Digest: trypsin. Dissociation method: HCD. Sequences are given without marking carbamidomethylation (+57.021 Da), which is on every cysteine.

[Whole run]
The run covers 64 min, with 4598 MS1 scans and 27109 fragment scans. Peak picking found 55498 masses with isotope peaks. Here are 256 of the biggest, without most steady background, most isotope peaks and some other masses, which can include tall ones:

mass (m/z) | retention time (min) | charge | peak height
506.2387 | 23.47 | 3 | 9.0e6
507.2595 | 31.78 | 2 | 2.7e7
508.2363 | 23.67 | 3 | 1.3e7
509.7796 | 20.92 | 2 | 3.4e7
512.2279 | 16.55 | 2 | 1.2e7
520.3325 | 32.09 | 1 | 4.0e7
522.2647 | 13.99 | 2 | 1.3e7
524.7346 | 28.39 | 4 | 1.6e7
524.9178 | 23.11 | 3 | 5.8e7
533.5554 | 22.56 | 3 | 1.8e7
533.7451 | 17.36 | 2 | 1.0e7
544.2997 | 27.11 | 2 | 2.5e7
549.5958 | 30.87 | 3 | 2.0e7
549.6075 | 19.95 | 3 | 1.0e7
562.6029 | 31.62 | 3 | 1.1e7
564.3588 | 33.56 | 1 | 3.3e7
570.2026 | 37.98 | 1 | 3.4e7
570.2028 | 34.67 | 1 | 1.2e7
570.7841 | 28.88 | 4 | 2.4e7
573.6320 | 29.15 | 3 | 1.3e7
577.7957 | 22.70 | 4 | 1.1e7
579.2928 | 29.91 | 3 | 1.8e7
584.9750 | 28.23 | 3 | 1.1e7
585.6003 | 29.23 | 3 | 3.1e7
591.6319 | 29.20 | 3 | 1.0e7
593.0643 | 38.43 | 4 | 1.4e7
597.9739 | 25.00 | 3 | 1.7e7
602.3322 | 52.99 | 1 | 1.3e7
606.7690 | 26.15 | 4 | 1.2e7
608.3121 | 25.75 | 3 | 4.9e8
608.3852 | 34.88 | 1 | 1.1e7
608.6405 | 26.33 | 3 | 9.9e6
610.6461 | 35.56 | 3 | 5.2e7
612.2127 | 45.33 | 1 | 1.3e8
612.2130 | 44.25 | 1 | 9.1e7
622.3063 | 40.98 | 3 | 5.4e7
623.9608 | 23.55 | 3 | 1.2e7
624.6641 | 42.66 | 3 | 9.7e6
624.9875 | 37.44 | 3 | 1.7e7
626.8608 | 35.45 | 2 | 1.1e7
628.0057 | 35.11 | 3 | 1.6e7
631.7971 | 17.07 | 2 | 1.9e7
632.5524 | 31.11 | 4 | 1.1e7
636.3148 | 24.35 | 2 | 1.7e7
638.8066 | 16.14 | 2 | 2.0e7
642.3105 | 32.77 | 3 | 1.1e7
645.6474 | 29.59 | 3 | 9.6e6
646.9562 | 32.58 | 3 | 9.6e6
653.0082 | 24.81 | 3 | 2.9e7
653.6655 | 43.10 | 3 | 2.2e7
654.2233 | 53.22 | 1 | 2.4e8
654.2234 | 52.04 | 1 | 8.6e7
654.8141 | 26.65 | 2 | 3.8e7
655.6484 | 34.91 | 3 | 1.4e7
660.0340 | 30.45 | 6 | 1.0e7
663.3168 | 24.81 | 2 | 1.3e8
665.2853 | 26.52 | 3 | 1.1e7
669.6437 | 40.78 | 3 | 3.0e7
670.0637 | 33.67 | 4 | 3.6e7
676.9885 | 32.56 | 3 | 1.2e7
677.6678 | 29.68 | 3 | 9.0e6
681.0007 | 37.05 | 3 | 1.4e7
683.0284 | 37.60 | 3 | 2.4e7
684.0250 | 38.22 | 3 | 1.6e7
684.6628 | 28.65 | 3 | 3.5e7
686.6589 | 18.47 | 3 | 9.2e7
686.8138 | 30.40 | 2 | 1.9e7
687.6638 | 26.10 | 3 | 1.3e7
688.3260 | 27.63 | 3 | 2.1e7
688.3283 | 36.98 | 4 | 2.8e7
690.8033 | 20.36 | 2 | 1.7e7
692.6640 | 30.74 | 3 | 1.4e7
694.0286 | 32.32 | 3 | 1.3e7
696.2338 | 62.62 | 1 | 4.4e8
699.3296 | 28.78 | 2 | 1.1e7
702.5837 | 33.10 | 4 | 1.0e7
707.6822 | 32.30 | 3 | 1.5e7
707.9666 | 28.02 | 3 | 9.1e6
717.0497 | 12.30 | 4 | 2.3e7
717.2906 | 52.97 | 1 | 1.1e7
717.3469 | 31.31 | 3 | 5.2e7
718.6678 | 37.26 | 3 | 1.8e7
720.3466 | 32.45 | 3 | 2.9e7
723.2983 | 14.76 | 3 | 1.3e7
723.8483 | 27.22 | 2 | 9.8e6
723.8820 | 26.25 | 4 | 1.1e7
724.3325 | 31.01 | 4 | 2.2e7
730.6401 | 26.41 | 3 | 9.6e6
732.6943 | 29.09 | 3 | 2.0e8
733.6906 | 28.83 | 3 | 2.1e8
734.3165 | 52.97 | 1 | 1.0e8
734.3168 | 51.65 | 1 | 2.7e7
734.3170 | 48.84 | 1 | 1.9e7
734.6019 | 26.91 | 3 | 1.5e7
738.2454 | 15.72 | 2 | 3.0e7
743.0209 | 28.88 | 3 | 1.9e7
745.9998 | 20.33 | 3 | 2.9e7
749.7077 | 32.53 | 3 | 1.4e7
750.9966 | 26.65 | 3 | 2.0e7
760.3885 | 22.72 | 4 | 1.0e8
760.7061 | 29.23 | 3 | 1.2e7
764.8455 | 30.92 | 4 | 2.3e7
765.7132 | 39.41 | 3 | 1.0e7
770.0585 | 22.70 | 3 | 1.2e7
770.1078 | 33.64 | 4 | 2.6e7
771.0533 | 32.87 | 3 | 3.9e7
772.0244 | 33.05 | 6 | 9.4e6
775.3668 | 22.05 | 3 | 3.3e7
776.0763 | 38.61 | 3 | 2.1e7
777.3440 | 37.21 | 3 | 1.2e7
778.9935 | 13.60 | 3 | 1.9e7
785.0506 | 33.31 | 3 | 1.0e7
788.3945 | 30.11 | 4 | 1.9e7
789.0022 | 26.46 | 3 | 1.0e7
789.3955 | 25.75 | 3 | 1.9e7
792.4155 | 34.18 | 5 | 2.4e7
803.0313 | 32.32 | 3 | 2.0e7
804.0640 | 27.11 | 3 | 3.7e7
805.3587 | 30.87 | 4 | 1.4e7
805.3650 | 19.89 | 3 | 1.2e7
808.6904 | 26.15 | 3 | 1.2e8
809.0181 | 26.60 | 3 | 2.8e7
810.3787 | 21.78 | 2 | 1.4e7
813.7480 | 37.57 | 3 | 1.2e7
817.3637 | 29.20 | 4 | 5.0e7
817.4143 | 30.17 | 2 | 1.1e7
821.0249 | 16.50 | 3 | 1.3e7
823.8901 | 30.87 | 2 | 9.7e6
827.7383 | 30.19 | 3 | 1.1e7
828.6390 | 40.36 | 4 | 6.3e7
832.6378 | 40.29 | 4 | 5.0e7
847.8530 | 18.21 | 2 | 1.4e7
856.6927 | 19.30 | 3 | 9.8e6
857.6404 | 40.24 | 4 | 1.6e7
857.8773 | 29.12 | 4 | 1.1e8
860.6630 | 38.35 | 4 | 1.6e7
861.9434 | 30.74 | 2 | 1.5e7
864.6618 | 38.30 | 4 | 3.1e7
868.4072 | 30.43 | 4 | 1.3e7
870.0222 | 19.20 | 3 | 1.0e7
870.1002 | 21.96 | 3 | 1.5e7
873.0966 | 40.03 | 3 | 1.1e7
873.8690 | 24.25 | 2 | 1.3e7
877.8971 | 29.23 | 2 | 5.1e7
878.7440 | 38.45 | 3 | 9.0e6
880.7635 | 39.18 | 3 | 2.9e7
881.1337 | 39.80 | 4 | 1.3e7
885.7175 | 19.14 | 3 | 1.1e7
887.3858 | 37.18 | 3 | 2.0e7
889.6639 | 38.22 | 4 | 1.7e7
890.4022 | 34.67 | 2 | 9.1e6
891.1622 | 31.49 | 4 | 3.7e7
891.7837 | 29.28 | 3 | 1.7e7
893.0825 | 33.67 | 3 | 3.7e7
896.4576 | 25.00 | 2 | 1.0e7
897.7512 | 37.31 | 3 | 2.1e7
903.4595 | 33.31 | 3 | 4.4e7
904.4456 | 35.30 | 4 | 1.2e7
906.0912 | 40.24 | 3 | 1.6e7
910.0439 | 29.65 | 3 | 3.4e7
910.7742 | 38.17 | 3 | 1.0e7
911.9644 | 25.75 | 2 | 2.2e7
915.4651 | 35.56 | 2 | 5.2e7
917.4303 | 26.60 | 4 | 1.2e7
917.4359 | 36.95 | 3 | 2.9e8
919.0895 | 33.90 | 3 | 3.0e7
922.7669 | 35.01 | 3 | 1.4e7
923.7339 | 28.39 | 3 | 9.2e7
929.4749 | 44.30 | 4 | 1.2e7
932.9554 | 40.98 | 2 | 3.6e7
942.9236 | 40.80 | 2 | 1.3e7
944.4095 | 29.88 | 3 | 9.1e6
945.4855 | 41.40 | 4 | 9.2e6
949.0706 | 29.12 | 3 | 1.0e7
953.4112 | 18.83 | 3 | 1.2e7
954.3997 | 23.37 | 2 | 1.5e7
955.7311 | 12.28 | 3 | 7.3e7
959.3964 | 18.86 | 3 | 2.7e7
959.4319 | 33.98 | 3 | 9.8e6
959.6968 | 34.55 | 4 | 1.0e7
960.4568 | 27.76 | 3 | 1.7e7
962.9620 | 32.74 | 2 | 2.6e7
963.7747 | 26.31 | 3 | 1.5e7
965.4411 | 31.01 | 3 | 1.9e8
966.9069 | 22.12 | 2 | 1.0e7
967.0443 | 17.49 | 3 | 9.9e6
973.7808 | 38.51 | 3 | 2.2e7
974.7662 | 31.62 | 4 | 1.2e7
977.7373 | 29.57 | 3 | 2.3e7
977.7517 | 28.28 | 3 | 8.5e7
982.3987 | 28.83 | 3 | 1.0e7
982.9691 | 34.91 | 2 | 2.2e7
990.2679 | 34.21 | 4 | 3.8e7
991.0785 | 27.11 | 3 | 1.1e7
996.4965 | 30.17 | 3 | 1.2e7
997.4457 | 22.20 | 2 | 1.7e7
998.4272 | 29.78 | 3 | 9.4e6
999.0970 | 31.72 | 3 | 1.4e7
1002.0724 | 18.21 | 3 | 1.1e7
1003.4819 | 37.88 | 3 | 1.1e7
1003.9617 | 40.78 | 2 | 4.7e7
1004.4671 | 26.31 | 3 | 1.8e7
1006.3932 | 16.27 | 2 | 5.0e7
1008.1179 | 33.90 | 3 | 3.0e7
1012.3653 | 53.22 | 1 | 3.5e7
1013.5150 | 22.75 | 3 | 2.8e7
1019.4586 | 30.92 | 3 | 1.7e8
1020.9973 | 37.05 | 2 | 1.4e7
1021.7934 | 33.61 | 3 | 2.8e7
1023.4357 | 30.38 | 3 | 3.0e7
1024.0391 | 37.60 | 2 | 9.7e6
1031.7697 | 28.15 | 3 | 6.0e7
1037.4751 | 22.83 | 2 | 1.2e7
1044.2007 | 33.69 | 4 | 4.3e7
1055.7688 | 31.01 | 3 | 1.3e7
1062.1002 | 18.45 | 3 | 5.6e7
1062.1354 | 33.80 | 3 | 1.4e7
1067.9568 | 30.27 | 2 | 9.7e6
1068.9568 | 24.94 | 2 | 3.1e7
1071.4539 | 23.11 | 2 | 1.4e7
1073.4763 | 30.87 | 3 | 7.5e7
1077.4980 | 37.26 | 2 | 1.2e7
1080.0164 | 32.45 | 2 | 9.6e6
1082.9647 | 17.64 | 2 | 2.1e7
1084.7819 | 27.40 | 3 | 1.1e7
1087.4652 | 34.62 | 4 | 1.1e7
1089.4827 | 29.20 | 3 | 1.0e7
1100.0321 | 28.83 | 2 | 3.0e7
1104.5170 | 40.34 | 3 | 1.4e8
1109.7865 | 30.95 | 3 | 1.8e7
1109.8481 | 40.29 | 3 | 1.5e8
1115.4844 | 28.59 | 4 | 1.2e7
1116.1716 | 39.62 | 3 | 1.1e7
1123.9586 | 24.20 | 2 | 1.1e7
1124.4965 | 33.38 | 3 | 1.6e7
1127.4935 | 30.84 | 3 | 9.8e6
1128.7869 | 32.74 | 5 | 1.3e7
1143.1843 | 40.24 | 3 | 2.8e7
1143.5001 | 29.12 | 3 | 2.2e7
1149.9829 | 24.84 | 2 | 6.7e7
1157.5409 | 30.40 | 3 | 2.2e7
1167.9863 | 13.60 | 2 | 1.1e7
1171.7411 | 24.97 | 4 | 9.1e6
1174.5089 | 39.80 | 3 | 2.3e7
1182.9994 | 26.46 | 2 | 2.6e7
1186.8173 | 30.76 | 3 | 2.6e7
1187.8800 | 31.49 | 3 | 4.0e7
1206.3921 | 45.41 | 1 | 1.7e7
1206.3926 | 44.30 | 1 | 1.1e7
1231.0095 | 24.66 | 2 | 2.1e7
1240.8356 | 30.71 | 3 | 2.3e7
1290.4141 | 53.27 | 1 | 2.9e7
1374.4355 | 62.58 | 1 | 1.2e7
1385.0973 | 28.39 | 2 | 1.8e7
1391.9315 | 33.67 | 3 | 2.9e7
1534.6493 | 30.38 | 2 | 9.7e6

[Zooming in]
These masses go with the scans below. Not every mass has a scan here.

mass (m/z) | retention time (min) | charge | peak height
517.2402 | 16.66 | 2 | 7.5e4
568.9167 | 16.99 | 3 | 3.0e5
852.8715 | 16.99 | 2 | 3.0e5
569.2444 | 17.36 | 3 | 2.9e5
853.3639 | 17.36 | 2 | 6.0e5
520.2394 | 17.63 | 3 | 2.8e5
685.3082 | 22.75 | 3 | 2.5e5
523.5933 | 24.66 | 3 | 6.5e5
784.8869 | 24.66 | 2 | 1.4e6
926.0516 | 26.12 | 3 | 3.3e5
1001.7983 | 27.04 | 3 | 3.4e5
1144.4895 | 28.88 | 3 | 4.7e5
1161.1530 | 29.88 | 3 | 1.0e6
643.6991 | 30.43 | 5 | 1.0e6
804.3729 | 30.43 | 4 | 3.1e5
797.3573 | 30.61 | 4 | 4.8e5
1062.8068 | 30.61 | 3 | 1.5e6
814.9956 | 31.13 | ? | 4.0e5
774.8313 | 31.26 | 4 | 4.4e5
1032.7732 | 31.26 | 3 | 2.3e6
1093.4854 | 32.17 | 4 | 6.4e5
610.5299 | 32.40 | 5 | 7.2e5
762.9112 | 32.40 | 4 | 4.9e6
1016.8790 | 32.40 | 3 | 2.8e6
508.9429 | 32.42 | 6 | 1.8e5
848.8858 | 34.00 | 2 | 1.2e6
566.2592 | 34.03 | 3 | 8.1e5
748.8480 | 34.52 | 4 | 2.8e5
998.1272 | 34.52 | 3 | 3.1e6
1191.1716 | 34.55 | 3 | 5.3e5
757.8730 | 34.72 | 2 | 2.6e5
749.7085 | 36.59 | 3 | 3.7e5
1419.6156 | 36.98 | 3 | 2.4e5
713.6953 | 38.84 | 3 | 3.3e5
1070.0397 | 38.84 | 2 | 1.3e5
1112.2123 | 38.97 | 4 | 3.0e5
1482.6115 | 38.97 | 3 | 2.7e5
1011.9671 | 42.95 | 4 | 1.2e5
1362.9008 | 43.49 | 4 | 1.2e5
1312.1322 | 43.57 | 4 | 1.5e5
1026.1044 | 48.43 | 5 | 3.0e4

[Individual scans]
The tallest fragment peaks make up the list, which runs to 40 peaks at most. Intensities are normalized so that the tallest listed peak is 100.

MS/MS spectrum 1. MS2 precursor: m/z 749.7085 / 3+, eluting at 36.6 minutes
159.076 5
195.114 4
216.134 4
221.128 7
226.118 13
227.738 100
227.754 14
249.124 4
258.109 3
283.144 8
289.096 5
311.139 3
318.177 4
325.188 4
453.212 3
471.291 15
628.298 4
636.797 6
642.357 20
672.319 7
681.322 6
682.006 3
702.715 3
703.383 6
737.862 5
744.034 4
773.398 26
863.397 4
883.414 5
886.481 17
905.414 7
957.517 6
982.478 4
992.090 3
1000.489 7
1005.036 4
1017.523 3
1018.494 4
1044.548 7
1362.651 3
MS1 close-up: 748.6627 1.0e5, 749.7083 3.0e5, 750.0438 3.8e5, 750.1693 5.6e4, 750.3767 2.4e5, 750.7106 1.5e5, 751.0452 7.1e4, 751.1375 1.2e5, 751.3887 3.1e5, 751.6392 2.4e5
Peak identities:
y4	471.291
y6	642.357
y7	773.398
y8	886.481
y9	957.517
y10	1044.548
b2	311.139
b13²⁺	681.322
b14²⁺	737.862
b12-H2O²⁺	636.797
b13-H2O²⁺	672.319
a2	283.144
prec-NH3³⁺	744.034
PQV internal	325.188
Top hit: YFSKFGDLSSASAIMGNPQVK (0.90)

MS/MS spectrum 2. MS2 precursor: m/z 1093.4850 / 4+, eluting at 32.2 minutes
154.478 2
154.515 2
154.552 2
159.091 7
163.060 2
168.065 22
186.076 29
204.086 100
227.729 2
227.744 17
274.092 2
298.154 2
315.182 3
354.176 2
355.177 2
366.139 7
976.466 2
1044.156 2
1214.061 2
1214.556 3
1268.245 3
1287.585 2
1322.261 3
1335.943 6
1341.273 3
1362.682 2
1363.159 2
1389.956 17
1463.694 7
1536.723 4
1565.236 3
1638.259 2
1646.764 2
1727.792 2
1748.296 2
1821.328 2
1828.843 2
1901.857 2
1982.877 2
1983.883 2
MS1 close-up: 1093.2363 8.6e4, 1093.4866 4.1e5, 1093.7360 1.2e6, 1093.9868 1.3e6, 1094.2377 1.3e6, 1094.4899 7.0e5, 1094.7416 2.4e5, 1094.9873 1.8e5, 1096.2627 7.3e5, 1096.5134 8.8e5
Peak identities: none made
Top hit: no reliable match

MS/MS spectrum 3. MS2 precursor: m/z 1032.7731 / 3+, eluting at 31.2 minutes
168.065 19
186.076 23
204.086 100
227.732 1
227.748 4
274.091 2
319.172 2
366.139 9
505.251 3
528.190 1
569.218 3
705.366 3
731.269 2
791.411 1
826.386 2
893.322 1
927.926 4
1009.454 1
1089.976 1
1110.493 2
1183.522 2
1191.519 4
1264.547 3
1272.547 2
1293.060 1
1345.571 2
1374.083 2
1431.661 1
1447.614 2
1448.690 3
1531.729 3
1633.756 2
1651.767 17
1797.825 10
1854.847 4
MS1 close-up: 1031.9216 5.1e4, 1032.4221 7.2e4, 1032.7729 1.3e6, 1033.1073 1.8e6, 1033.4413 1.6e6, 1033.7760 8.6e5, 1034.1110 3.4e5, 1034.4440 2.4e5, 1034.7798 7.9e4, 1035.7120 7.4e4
Peak identities:
y3	319.172
y4	505.251
y6	705.366
oxonium HexNAc-2H2O	168.065
oxonium HexNAc-H2O	186.076
oxonium HexNAc	204.086
oxonium HexHexNAc	366.139
oxonium Hex2HexNAc	528.190
Y1²⁺	826.386
Y2²⁺	927.926
Y4²⁺	1089.976
Y0	1448.690
Y1	1651.767
Y1+Fuc	1797.825
Y2	1854.847
Top hit: ETWNN(+1647.61)VTVWGSR (0.90)

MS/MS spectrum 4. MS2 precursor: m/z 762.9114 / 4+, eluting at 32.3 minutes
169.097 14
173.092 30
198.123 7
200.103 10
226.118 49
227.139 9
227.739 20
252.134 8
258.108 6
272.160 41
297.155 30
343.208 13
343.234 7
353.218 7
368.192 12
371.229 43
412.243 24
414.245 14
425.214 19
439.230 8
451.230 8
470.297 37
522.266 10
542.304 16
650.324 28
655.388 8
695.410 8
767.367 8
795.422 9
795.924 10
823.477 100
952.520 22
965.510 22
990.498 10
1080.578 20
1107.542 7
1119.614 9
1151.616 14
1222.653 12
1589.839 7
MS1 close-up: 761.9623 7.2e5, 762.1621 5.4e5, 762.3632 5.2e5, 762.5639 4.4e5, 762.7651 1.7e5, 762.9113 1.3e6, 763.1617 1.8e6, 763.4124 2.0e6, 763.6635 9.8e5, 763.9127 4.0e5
Peak identities:
y3	343.208
y4	414.245
y5	542.304
y6	655.388
y8	823.477
y8²⁺	412.243
y9	952.520
y10	1080.578
y11	1151.616
y12	1222.653
y16	1589.839
y16²⁺	795.422
y20²⁺	965.510
b2	173.092
b3	272.160
b4	371.229
b5	470.297
b7	695.410
b11	1119.614
b4-H2O	353.218
a4	343.234
PA internal	169.097
PQ-CO internal	198.123
QA internal	200.103
PQ internal	226.118
QE internal	258.108
PQA internal	297.155
AQPA internal	368.192
QPQA internal	425.214
PQAAA internal	439.230
PQPQ internal	451.230
PQPQA internal	522.266
PQPQAQ internal	650.324
y16²⁺+i	795.924
Top hit: TAVVVPQPQAQPATAPQAAAAQEPAIQAPAR (0.99)

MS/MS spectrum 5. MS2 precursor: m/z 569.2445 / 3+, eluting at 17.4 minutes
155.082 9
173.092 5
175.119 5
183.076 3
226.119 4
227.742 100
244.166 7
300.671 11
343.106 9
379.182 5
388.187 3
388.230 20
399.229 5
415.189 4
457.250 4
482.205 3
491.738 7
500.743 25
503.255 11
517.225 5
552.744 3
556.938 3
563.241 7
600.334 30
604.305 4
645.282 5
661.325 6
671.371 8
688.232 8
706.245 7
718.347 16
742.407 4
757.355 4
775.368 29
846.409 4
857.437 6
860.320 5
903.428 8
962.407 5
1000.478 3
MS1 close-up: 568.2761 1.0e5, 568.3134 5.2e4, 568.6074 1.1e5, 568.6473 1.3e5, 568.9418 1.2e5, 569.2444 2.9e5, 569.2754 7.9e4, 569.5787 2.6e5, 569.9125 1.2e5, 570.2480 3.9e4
Peak identities:
y1	175.119
y4	388.230
y5	503.255
y6	604.305
y7	661.325
y8	718.347
y9	775.368
y9²⁺	388.187
y10	846.409
y11	903.428
y12	1000.478
y12²⁺	500.743
b8	706.245
b10	860.320
y9-H2O	757.355
y9-H2O²⁺	379.182
y10-NH3²⁺	415.189
y12-H2O²⁺	491.738
b2-H2O	183.076
b3-H2O	343.106
b8-H2O	688.232
a2	173.092
prec-H2O³⁺	563.241
PG internal	155.082
PGA internal	226.119
Top hit: EACGGSGSPGAGGGTN(+0.98)GGVR (0.99)

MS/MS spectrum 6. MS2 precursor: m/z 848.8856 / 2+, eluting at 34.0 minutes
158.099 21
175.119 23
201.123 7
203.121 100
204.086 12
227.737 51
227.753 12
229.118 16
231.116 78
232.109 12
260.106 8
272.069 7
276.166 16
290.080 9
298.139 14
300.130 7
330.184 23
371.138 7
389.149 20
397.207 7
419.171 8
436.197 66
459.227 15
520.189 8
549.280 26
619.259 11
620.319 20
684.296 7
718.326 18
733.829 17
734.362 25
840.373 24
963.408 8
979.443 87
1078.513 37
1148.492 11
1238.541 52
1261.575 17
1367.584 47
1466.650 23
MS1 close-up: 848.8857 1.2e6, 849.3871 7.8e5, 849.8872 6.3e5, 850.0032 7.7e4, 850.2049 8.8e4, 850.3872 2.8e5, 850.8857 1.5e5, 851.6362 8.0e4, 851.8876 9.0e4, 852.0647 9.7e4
Peak identities:
y1	175.119
y2	276.166
y3	436.197
y4	549.280
y5	620.319
y6	734.362
y8	979.443
y9	1078.513
y10	1238.541
y11	1367.584
y11²⁺	684.296
y12	1466.650
y12²⁺	733.829
b2	231.116
b3	330.184
b4	459.227
b5	619.259
b6	718.326
b8	963.408
b10	1148.492
b11	1261.575
y3-NH3	419.171
a2	203.121
prec-NH3²⁺	840.373
VE-CO internal	201.123
VE internal	229.118
CV-CO internal	232.109
CV internal	260.106
EC-H2O internal	272.069
EC internal	290.080
NNA internal	300.130
VEC-H2O internal	371.138
VEC internal	389.149
ECVM internal	520.189
Top hit: MVVECVMNNAICTR (0.99)

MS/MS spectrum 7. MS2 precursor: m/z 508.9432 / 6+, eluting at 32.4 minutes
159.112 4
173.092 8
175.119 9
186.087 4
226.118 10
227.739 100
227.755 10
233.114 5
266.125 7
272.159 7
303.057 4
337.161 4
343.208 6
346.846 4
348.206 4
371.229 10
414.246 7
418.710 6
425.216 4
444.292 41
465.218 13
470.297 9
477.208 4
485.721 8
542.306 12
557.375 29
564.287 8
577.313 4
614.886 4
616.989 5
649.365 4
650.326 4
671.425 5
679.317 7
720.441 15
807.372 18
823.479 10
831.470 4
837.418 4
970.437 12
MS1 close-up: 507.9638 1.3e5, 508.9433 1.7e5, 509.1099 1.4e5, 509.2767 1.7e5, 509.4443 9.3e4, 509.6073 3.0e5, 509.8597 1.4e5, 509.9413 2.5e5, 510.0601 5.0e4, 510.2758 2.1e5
Same neutral mass as scan 4, in a different charge state and at about the same time. Shared peaks include that scan's b2, b3, b4, b5, y3, y4, y5 and y8.
Peak identities:
y1	175.119
y3	343.208
y4	414.246
y5	542.306
y8	823.479
b2	173.092
b3	272.159
b4	371.229
b5	470.297
Top hit: TAVVVPQPQAQPATAPQAAAAQEPAIQAPAR (0.90)

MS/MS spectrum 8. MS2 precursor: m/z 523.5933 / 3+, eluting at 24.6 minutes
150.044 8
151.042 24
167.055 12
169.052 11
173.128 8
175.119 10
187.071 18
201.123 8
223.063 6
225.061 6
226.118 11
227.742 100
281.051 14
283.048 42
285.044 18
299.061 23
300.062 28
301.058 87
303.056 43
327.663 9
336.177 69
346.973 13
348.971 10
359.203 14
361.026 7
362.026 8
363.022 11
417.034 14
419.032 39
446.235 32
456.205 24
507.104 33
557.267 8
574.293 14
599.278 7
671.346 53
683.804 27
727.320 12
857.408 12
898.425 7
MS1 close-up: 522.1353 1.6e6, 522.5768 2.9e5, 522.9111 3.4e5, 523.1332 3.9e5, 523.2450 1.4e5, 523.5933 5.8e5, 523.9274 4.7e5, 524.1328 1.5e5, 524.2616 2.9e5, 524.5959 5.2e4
Peak identities:
y1	175.119
y3	359.203
y4	446.235
y5	574.293
y6	671.346
y6²⁺	336.177
y8	857.408
b2	187.071
b6	599.278
b9	898.425
y5-NH3	557.267
y6-NH3²⁺	327.663
Top hit: ADLNQGIGEPQSPSR (0.99)

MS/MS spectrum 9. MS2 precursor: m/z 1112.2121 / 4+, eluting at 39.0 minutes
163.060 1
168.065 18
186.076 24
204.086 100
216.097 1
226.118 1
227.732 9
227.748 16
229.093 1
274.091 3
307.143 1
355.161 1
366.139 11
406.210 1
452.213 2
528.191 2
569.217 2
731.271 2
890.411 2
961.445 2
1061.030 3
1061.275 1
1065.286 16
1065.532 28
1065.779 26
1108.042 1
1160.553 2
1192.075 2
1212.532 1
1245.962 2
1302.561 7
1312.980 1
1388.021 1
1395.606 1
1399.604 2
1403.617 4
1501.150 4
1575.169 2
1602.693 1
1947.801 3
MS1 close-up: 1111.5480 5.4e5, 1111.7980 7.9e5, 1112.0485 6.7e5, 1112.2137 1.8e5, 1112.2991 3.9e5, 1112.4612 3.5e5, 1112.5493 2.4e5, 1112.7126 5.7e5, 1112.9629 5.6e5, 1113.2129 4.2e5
Peak identities:
y3	406.210
y7	890.411
y8	961.445
y11	1302.561
y12	1403.617
b2	229.093
b12	1395.606
b18-H2O	1947.801
oxonium HexNAc-2H2O	168.065
oxonium HexNAc-H2O	186.076
oxonium HexNAc	204.086
oxonium HexHexNAc	366.139
oxonium Hex2HexNAc	528.191
Y0²⁺	1399.604
Y1²⁺	1501.150
Y2²⁺	1602.693
Top hit: NNMDFSICISNVTPEDAGTYYCVK plus an N-glycan near 1648 Da; its composition is open (0.90)

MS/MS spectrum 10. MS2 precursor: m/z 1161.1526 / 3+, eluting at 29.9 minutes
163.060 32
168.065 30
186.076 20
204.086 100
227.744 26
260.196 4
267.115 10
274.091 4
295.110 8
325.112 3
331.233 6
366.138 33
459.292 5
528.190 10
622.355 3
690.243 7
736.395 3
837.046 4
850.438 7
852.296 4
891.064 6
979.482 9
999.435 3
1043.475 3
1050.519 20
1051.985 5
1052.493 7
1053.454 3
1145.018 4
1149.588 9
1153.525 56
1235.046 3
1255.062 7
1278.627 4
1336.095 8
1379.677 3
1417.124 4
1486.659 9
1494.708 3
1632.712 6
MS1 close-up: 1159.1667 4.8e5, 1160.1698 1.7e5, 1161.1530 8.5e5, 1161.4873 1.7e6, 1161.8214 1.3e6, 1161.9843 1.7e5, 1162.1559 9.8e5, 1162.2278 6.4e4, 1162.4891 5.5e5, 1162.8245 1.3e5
Peak identities:
y2	260.196
y3	331.233
y4	459.292
y5	622.355
y6	736.395
y7	850.438
y8	979.482
y9	1050.519
y10	1149.588
y11	1278.627
y12	1379.677
y13	1494.708
b2	295.110
b9	1053.454
a2	267.115
oxonium HexNAc-2H2O	168.065
oxonium HexNAc-H2O	186.076
oxonium HexNAc	204.086
oxonium HexHexNAc	366.138
oxonium Hex2HexNAc	528.190
Y2³⁺	837.046
Y3³⁺	891.064
Y0²⁺	1051.985
Y1²⁺	1153.525
Y2²⁺	1255.062
Y3²⁺	1336.095
Y4²⁺	1417.124
Y0²⁺+i	1052.493
Top hit: MYVTNDTEVAENNYQALK carrying about 1378 Da of N-glycan of unsettled composition (0.90)

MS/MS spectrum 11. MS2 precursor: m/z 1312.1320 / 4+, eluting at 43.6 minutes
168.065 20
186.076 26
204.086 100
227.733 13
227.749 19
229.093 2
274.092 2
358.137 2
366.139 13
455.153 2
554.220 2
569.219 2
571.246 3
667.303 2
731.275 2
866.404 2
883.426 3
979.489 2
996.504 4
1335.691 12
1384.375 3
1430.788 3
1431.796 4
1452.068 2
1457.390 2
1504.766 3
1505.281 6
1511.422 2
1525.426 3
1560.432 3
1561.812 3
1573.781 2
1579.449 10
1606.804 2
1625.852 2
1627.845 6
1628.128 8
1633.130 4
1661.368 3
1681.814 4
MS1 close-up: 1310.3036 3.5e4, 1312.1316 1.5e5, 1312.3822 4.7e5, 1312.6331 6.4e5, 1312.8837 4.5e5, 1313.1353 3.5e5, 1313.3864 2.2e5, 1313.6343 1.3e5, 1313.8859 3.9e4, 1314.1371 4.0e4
Peak identities: none made
Top hit: unidentified

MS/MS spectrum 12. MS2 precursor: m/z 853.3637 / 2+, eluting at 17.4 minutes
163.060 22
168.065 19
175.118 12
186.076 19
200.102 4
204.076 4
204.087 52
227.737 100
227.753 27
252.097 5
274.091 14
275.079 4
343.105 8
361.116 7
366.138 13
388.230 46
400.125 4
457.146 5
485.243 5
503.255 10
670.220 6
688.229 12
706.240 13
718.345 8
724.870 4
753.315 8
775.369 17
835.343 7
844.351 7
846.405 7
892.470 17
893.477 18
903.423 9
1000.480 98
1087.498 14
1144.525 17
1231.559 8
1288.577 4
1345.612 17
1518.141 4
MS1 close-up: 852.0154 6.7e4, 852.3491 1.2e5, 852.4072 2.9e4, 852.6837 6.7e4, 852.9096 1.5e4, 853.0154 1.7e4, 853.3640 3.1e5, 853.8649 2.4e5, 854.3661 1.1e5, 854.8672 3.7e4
Same neutral mass as scan 5, at another charge and at about the same time. Shared peaks include that scan's y1, y4, y5, y8, y9, y10, y11 and y12.
Peak identities:
y1	175.118
y4	388.230
y5	503.255
y8	718.345
y9	775.369
y10	846.405
y11	903.423
y12	1000.480
y13	1087.498
y14	1144.525
y15	1231.559
y16	1288.577
y17	1345.612
y18²⁺	753.315
b3	361.116
b8	706.240
b3-H2O	343.105
b4-H2O	400.125
b5-H2O	457.146
b8-H2O	688.229
prec-H2O²⁺	844.351
CGG internal	275.079
Top hit: EACGGSGSPGAGGGTN(+0.98)GGVR (0.99)

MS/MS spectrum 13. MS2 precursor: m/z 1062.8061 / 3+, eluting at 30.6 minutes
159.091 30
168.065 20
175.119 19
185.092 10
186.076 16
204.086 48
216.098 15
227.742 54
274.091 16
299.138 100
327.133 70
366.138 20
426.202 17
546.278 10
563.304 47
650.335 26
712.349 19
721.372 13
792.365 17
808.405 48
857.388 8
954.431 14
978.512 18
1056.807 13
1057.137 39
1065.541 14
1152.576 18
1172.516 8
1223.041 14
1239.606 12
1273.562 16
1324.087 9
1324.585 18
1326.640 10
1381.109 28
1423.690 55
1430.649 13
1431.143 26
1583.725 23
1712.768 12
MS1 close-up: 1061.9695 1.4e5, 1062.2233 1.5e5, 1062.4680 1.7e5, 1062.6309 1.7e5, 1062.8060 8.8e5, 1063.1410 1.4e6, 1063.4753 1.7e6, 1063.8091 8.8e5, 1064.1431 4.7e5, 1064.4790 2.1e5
Peak identities:
y1	175.119
y5	563.304
y6	650.335
y7	721.372
y8	808.405
y10	978.512
y11	1065.541
y12	1152.576
y13	1239.606
y14	1326.640
y15	1423.690
y15²⁺	712.349
y16	1583.725
y16²⁺	792.365
y17	1712.768
y22²⁺	1172.516
y23²⁺	1223.041
y24²⁺	1273.562
y25²⁺	1324.087
y26²⁺	1381.109
y27²⁺	1430.649
b2	327.133
b3	426.202
y5-NH3	546.278
a2	299.138
prec-H2O³⁺	1056.807
prec-NH3³⁺	1057.137
PS internal	185.092
NT internal	216.098
immonium W	159.091
y25²⁺+i	1324.585
y27²⁺+i	1431.143
Top hit: YYVNTTTNETTWECPSSSSGISASPGPHR (0.99)

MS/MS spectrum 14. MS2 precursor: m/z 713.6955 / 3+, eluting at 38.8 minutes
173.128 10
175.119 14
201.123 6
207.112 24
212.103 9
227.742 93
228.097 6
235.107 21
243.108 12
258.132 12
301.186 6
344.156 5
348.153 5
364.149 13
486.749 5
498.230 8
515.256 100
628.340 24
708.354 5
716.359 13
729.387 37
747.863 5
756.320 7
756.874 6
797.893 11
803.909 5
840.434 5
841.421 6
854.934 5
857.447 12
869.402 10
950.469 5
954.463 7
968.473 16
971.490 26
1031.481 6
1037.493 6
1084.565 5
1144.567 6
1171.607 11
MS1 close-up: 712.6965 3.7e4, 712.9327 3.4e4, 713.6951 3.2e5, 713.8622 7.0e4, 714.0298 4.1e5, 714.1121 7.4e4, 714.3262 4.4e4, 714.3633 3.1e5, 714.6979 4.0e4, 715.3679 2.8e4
Peak identities:
y1	175.119
y4	515.256
y4²⁺	258.132
y5	628.340
y6	729.387
y7	857.447
y8	971.490
y9	1084.565
y10	1171.607
b2	235.107
b3	364.149
b7	756.320
b8	869.402
b9	968.473
y4-NH3	498.230
y8-NH3	954.463
b9-H2O	950.469
b10-H2O	1037.493
a2	207.112
SI-CO internal	173.128
SI internal	201.123
PN internal	212.103
NQ internal	243.108
NQT internal	344.156
AEF internal	348.153
Top hit: YAEFSSALVSINQTIPNER (0.99)

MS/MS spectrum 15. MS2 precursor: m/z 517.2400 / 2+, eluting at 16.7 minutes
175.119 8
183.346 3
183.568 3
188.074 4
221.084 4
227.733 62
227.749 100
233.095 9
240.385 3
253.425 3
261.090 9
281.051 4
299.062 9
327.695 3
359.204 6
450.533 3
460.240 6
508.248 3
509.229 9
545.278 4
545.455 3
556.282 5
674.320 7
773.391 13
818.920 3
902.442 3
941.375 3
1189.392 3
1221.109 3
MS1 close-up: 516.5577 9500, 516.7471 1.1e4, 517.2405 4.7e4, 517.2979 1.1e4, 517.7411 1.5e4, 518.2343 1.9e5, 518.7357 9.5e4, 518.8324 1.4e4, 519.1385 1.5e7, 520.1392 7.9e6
Peak identities:
y1	175.119
y4	545.278
y5	674.320
y6	773.391
b2	261.090
a2	233.095
Top hit: MEVEQQNR (0.99)

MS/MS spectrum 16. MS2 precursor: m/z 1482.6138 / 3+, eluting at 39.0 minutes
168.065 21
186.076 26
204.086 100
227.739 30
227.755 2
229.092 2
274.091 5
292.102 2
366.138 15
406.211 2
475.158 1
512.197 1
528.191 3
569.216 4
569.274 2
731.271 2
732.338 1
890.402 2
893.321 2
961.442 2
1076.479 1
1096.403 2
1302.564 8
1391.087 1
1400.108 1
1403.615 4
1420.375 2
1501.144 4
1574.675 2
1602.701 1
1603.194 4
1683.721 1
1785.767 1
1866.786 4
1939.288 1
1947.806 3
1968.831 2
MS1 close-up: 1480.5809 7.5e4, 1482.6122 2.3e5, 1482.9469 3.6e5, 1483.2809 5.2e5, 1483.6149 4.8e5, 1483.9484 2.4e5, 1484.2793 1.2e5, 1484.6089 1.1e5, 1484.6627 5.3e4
Peak identities:
y3	406.211
y4	569.274
y5	732.338
y7	890.402
y8	961.442
y9	1076.479
y11	1302.564
y12	1403.615
b2	229.092
b4	475.158
b18-H2O	1947.806
oxonium HexNAc-2H2O	168.065
oxonium HexNAc-H2O	186.076
oxonium HexNAc	204.086
oxonium HexHexNAc	366.138
oxonium HexHexNAcFuc	512.197
oxonium Hex2HexNAc	528.191
Y1²⁺	1501.144
Y2²⁺	1602.701
Y3²⁺	1683.721
Y2²⁺+i	1603.194
Top hit: NNMDFSICISNVTPEDAGTYYCVK carrying about 1648 Da of N-glycan of unsettled composition (0.90)

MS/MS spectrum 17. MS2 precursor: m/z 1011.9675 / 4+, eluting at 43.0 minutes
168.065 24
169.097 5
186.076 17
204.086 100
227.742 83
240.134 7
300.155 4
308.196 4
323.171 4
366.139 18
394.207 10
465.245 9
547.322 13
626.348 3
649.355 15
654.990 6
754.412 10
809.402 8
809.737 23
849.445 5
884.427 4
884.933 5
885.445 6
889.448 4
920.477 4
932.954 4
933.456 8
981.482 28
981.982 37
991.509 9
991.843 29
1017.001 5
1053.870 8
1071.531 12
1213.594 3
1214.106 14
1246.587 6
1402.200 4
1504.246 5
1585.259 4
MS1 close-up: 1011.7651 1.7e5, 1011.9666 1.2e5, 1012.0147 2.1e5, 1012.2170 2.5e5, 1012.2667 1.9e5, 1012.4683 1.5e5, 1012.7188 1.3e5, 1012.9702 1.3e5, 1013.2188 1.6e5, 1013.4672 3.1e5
Peak identities: none made
Top hit: no peptide assigned

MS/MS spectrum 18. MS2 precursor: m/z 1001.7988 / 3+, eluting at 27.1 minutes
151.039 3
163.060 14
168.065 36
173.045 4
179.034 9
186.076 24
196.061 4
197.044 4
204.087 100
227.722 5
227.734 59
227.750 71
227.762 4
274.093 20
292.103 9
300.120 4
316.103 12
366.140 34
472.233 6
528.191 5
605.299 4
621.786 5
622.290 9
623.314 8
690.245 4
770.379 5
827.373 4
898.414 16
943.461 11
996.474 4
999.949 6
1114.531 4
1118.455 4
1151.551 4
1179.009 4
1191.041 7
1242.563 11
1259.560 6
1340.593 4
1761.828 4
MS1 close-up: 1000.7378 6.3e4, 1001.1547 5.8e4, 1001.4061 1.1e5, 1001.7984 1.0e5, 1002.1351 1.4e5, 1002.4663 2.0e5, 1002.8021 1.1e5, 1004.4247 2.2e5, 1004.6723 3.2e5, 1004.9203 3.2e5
Peak identities:
y10	943.461
y10²⁺	472.233
y13	1242.563
y13²⁺	621.786
y18²⁺	827.373
y25²⁺	1191.041
b8	623.314
b20	1761.828
b8-H2O	605.299
Top hit: GPP(+15.99)GAVGAP(+15.99)GPQGFQGPAGEP(+15.99)GEP(+15.99)GQTGPAGSR (0.30)

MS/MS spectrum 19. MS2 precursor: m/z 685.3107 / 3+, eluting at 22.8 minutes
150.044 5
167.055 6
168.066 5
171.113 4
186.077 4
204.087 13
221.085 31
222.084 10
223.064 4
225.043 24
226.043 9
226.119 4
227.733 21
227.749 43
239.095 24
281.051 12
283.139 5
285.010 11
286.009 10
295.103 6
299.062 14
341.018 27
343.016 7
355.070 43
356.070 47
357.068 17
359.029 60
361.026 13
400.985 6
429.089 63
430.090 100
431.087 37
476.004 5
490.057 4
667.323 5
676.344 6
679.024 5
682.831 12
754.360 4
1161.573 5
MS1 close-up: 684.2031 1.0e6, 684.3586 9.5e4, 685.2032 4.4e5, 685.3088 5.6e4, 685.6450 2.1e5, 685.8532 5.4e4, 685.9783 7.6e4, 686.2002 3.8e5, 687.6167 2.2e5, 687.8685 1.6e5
Peak identities:
y7	667.323
y8	754.360
Top hit: GAEAEVGDNSEQLSSSSASTK (0.60)

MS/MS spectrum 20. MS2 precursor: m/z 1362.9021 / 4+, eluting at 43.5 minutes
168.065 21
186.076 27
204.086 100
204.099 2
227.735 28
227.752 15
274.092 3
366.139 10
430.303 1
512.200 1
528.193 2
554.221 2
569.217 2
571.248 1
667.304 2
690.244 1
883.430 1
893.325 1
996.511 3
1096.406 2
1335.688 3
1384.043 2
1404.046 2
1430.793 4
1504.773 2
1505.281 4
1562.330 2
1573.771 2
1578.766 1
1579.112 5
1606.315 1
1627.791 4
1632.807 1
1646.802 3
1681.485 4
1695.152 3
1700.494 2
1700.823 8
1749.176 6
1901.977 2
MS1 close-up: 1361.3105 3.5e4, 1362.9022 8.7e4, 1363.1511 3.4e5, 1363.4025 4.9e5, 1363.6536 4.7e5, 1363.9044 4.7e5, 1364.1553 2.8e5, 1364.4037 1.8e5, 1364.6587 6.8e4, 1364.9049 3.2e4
Peak identities: none made
Top hit: unassigned

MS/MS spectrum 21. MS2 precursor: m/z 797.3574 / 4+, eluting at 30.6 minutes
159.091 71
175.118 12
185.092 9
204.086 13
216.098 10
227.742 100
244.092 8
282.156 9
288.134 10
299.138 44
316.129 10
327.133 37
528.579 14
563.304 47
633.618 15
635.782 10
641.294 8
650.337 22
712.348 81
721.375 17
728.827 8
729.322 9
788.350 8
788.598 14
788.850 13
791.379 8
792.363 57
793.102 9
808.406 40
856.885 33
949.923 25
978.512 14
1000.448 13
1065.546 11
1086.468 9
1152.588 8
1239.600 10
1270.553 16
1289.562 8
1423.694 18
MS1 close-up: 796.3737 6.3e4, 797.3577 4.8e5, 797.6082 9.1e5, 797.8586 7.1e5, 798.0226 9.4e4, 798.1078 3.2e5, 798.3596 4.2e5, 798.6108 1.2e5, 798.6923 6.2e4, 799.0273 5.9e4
Same neutral mass as scan 13, at another charge and at about the same time. Recurring here: that scan's y7, y8, y10, y11, y13, y15, y15²⁺ and y16²⁺.
Peak identities:
y1	175.118
y5	563.304
y5²⁺	282.156
y6	650.337
y7	721.375
y8	808.406
y10	978.512
y11	1065.546
y13	1239.600
y15	1423.694
y15²⁺	712.348
y16²⁺	792.363
y16³⁺	528.579
y17²⁺	856.885
y18²⁺	949.923
y18³⁺	633.618
y19²⁺	1000.448
b2	327.133
b5	641.294
b9	1086.468
y8-NH3	791.379
b11-H2O	1270.553
a2	299.138
prec-NH3⁴⁺	793.102
PS internal	185.092
NT internal	216.098
NE internal	244.092
TW internal	288.134
WE internal	316.129
immonium W	159.091
Top hit: YYVNTTTNETTWECPSSSSGISASPGPHR (0.99)

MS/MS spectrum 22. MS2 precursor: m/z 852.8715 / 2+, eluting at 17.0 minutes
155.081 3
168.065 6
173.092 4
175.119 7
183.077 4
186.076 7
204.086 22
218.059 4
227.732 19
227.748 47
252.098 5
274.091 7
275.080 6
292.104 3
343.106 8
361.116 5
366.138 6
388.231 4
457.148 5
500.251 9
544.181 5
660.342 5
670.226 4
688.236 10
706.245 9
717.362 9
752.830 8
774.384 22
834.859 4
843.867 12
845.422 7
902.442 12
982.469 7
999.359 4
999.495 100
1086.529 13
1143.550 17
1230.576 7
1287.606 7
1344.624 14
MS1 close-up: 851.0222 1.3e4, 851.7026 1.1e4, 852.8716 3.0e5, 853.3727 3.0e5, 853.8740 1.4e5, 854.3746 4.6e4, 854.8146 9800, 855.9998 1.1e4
Relative to scan 5, the neutral mass is about 0.98 Da lighter. Shared peaks include that scan's b8, y1 and y4. Moved by the same mass: that scan's y7 to 660.342, y8 to 717.362, y9 to 774.384, y10 to 845.422, y11 to 902.442.
Peak identities:
y1	175.119
y4	388.231
y7	660.342
y8	717.362
y9	774.384
y10	845.422
y11	902.442
y12	999.495
y12²⁺	500.251
y13	1086.529
y14	1143.550
y15	1230.576
y16	1287.606
y17	1344.624
y18²⁺	752.830
b3	361.116
b8	706.245
y12-NH3	982.469
b2-H2O	183.077
b3-H2O	343.106
b5-H2O	457.148
b6-H2O	544.181
b8-H2O	688.236
a2	173.092
prec-H2O²⁺	843.867
PG internal	155.081
CG internal	218.059
CGG internal	275.080
Top hit: EACGGSGSPGAGGGTNGGVR (0.99)

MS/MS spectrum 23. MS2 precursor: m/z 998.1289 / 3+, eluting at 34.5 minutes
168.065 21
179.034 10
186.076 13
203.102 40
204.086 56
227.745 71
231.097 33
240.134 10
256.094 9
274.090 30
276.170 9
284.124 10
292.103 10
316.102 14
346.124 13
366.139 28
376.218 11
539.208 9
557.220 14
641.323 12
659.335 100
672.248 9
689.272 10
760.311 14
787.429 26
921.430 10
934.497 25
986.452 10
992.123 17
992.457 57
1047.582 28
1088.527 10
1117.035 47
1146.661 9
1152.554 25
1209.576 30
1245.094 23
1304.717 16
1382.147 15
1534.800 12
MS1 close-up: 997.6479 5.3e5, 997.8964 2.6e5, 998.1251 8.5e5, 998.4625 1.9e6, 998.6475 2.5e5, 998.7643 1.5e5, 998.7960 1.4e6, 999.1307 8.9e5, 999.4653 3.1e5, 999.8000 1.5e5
Peak identities:
y3	376.218
y6	659.335
y7	787.429
y8	934.497
y9	1047.582
y12	1304.717
y14	1534.800
y19²⁺	1088.527
y20²⁺	1117.035
y21²⁺	1152.554
y22²⁺	1209.576
y23²⁺	1245.094
y26³⁺	921.430
b2	231.097
b3	346.124
b7	689.272
b8	760.311
y6-H2O	641.323
b6-H2O	557.220
b7-NH3	672.248
a2	203.102
prec-H2O³⁺	992.123
prec-NH3³⁺	992.457
FK internal	276.170
PGE internal	284.124
Top hit: TEDGTANAGSDYEFTEGTVIFKPGETQK (0.99)

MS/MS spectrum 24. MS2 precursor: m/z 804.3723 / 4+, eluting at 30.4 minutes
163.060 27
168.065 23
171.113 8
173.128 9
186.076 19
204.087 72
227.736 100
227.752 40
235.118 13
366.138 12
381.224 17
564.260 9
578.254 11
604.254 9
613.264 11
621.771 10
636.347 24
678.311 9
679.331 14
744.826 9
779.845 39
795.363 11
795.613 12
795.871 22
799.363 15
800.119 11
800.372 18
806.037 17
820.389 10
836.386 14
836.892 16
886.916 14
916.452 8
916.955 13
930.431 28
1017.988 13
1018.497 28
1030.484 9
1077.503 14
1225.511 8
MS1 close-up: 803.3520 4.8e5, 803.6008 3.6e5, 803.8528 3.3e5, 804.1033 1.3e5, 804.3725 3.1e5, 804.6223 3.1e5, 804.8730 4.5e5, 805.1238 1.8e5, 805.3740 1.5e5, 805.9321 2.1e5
Peak identities:
y3	381.224
y6	636.347
y10	1077.503
y15²⁺	779.845
y16²⁺	836.386
y17²⁺	886.916
y18²⁺	930.431
y20²⁺	1030.484
b10²⁺	578.254
b11²⁺	621.771
b12²⁺	678.311
b11-NH3	1225.511
b11-NH3²⁺	613.264
b15-NH3²⁺	820.389
a2	171.113
prec-NH3⁴⁺	800.119
prec-NH3⁴⁺+i	800.372
y16²⁺+i	836.892
Top hit: TPSELHNDNFSLSTIAEGSHPNDDPSAPHK (0.90)

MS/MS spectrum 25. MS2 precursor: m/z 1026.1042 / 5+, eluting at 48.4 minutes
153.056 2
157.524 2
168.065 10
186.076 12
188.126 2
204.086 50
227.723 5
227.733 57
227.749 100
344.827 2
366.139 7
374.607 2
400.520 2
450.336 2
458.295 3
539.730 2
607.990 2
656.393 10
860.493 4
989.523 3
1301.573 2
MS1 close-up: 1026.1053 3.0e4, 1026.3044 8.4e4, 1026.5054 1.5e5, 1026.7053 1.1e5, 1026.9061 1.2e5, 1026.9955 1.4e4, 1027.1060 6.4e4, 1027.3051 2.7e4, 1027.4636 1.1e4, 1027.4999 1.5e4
Peak identities: none made
Top hit: none found

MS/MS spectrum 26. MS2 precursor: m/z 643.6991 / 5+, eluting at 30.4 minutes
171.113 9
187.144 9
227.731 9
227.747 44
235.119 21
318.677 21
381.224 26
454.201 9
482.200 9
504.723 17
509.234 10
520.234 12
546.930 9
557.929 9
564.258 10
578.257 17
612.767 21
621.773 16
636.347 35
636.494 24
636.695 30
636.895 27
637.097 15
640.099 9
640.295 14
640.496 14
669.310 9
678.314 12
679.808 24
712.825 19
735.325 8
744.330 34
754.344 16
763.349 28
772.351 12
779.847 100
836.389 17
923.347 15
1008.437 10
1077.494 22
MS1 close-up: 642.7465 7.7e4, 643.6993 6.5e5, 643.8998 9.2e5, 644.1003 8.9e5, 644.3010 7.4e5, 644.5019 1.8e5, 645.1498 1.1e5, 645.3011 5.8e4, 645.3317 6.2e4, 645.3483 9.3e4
Same neutral mass as scan 24, at another charge and at about the same time. Shared peaks include that scan's b10²⁺, b11²⁺, b12²⁺, y3, y6, y10, y15²⁺ and y16²⁺.
Peak identities:
y3	381.224
y6	636.347
y6²⁺	318.677
y10	1077.494
y13²⁺	679.808
y14²⁺	744.330
y15²⁺	779.847
y15³⁺	520.234
y16²⁺	836.389
y16³⁺	557.929
b9	1008.437
b9²⁺	504.723
b10²⁺	578.257
b11²⁺	621.773
b12²⁺	678.314
b14²⁺	772.351
y14-H2O²⁺	735.325
b11-H2O²⁺	612.767
b12-H2O²⁺	669.310
b13-H2O²⁺	712.825
b14-H2O²⁺	763.349
a2	171.113
prec-H2O⁵⁺	640.099
prec-NH3⁵⁺	640.295
HP internal	235.119
prec-NH3⁵⁺+i	640.496
Top hit: TPSELHNDNFSLSTIAEGSHPNDDPSAPHK (0.90)

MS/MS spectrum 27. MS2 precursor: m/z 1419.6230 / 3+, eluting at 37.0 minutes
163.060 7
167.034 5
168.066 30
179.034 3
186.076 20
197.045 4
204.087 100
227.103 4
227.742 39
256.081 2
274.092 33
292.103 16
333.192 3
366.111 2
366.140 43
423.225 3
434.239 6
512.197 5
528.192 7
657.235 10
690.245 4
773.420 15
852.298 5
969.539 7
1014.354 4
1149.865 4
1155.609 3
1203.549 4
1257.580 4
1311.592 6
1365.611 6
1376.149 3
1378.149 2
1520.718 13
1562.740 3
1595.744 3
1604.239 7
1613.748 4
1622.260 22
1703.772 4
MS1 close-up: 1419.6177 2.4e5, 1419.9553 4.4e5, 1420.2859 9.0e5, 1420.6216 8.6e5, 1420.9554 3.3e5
Peak identities: none made
Top hit: no reliable match

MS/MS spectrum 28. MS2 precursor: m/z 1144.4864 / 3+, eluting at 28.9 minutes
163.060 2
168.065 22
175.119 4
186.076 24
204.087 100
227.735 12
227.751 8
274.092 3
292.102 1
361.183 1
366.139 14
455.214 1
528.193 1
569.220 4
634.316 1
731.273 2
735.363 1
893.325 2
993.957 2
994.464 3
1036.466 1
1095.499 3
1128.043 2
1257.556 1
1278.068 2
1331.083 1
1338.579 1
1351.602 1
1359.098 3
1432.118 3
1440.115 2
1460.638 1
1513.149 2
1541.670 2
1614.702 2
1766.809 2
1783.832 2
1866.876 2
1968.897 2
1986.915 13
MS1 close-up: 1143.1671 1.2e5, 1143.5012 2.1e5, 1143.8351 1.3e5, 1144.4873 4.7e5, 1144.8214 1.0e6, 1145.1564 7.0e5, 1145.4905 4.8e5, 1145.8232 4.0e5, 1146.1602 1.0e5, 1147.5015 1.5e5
Peak identities:
y1	175.119
y3	361.183
y6	634.316
y7	735.363
b4-H2O	455.214
oxonium HexNAc-2H2O	168.065
oxonium HexNAc-H2O	186.076
oxonium HexNAc	204.087
oxonium HexHexNAc	366.139
oxonium Hex2HexNAc	528.193
Y1²⁺	993.957
Y2²⁺	1095.499
Y4²⁺	1257.556
Y5²⁺	1338.579
Y0	1783.832
Y1	1986.915
Y1²⁺+i	994.464
Top hit: EETLLYDNATSSVADR carrying about 1648 Da of N-glycan of unsettled composition (0.90)

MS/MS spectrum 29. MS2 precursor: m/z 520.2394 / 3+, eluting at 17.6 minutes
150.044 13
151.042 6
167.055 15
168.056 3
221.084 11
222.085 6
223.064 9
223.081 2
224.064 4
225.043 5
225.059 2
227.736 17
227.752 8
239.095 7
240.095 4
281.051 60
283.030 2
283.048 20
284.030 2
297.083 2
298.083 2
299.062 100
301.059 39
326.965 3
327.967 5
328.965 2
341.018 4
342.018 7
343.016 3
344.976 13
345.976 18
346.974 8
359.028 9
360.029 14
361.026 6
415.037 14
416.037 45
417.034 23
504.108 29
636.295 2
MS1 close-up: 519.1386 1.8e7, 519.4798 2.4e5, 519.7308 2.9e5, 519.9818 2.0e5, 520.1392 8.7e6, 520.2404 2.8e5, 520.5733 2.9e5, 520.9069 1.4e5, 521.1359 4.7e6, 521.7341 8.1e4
Peak identities:
y6	636.295
Top hit: CNVQHGNLGSETSR (0.60)

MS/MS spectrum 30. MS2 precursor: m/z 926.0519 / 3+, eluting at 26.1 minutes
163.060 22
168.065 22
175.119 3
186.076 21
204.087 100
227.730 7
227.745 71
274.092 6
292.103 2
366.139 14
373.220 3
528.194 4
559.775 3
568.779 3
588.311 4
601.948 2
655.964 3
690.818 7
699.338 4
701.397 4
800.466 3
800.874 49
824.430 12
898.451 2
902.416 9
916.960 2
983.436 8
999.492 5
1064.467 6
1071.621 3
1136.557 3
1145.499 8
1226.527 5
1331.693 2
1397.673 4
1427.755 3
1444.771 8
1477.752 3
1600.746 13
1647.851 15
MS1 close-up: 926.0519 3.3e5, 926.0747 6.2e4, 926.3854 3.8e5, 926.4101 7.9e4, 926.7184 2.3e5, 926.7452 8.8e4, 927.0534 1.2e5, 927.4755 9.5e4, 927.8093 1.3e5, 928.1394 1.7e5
Peak identities:
y1	175.119
y7	898.451
y8	999.492
y9	1136.557
y9²⁺	568.779
y9-H2O²⁺	559.775
oxonium HexNAc-2H2O	168.065
oxonium HexNAc-H2O	186.076
oxonium HexNAc	204.087
oxonium HexHexNAc	366.139
oxonium Hex2HexNAc	528.194
Y2³⁺	601.948
Y3³⁺	655.964
Y0²⁺	699.338
Y1²⁺	800.874
Y2²⁺	902.416
Y3²⁺	983.436
Y4²⁺	1064.467
Y5²⁺	1145.499
Y0	1397.673
Y1	1600.746
Top hit: FNHTCLTFTTR carrying about 1378 Da of N-glycan of unsettled composition (0.90)

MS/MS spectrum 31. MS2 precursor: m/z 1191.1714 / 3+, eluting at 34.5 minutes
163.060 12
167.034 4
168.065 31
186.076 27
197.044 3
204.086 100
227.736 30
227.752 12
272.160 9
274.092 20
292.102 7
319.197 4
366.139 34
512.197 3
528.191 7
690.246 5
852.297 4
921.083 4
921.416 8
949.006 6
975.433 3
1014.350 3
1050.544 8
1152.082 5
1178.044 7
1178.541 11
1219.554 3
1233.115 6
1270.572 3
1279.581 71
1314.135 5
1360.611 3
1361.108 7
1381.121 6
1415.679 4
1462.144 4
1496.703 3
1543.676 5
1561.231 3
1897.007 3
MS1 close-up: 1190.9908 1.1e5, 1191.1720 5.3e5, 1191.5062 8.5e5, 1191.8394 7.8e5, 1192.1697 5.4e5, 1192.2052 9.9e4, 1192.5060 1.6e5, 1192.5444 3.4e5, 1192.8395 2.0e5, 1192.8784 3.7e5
Peak identities: none made
Top hit: unknown

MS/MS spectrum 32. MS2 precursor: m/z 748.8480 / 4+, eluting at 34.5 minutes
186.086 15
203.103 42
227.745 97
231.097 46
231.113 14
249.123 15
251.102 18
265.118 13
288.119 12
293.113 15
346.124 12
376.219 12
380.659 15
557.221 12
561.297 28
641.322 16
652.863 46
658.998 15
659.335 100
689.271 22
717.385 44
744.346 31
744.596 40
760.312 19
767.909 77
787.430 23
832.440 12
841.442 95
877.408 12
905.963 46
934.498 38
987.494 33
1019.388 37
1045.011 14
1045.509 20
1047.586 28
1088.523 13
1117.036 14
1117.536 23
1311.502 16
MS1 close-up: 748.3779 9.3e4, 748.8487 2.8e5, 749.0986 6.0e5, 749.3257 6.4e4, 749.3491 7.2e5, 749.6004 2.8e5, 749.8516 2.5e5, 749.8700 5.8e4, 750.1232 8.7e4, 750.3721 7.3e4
The same neutral mass as scan 23, in a different charge state and at about the same time. Shared peaks include scan 23's b8, y3, y6, y7, y8, y9, y19²⁺ and y20²⁺.
Peak identities:
y3	376.219
y6	659.335
y7	787.430
y8	934.498
y9	1047.586
y12²⁺	652.863
y13²⁺	717.385
y14²⁺	767.909
y15²⁺	841.442
y15³⁺	561.297
y16²⁺	905.963
y17²⁺	987.494
y18²⁺	1045.011
y19²⁺	1088.523
y20²⁺	1117.036
b2	231.097
b3	346.124
b7	689.271
b8	760.312
b11	1019.388
b13	1311.502
y6-H2O	641.322
y15-H2O²⁺	832.440
b6-H2O	557.221
a2	203.103
prec-H2O⁴⁺	744.346
prec-NH3⁴⁺	744.596
AN internal	186.086
FT-H2O internal	231.113
FT internal	249.123
YE-CO internal	265.118
TEG internal	288.119
YE internal	293.113
y18²⁺+i	1045.509
y20²⁺+i	1117.536
Top hit: TEDGTANAGSDYEFTEGTVIFKPGETQK (0.99)

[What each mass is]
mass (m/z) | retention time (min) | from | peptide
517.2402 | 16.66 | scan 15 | MEVEQQNR
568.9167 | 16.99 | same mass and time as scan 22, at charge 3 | EACGGSGSPGAGGGTNGGVR
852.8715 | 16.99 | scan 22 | EACGGSGSPGAGGGTNGGVR
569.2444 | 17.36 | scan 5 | EACGGSGSPGAGGGTN(+0.98)GGVR
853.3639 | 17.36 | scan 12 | EACGGSGSPGAGGGTN(+0.98)GGVR
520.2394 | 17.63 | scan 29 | CNVQHGNLGSETSR (uncertain)
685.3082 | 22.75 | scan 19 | GAEAEVGDNSEQLSSSSASTK (uncertain)
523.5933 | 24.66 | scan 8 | ADLNQGIGEPQSPSR
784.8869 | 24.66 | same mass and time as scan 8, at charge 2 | ADLNQGIGEPQSPSR
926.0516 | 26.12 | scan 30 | FNHTCLTFTTR carrying about 1378 Da of N-glycan of unsettled composition
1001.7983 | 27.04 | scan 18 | GPP(+15.99)GAVGAP(+15.99)GPQGFQGPAGEP(+15.99)GEP(+15.99)GQTGPAGSR (only a guess)
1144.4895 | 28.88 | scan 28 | EETLLYDNATSSVADR, glycosylated (about 1648 Da of glycan, composition uncertain)
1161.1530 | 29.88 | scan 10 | MYVTNDTEVAENNYQALK, glycosylated (about 1378 Da of glycan, composition uncertain)
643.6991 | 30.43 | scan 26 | TPSELHNDNFSLSTIAEGSHPNDDPSAPHK
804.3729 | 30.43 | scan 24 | TPSELHNDNFSLSTIAEGSHPNDDPSAPHK
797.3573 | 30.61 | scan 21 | YYVNTTTNETTWECPSSSSGISASPGPHR
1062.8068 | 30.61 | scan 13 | YYVNTTTNETTWECPSSSSGISASPGPHR
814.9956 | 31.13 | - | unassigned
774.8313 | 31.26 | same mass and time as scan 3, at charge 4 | ETWNN(+1647.61)VTVWGSR
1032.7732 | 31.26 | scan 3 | ETWNN(+1647.61)VTVWGSR
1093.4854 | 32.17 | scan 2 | unassigned
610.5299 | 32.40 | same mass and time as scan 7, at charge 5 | TAVVVPQPQAQPATAPQAAAAQEPAIQAPAR
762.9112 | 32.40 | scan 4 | TAVVVPQPQAQPATAPQAAAAQEPAIQAPAR
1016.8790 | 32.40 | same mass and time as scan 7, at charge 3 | TAVVVPQPQAQPATAPQAAAAQEPAIQAPAR
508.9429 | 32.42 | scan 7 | TAVVVPQPQAQPATAPQAAAAQEPAIQAPAR
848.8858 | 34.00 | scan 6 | MVVECVMNNAICTR
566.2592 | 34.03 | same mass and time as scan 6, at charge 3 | MVVECVMNNAICTR
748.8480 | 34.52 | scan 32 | TEDGTANAGSDYEFTEGTVIFKPGETQK
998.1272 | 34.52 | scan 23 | TEDGTANAGSDYEFTEGTVIFKPGETQK
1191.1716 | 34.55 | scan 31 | unassigned
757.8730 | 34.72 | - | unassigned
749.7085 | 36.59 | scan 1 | YFSKFGDLSSASAIMGNPQVK
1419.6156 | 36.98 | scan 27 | unassigned
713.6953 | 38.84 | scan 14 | YAEFSSALVSINQTIPNER
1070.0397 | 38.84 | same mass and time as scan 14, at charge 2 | YAEFSSALVSINQTIPNER
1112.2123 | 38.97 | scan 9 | NNMDFSICISNVTPEDAGTYYCVK carrying about 1648 Da of N-glycan of unsettled composition
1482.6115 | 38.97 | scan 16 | NNMDFSICISNVTPEDAGTYYCVK plus an N-glycan near 1648 Da; its composition is open
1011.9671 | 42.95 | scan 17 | unassigned
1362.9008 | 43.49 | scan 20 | unassigned
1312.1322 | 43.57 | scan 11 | unassigned
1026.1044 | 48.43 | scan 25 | unassigned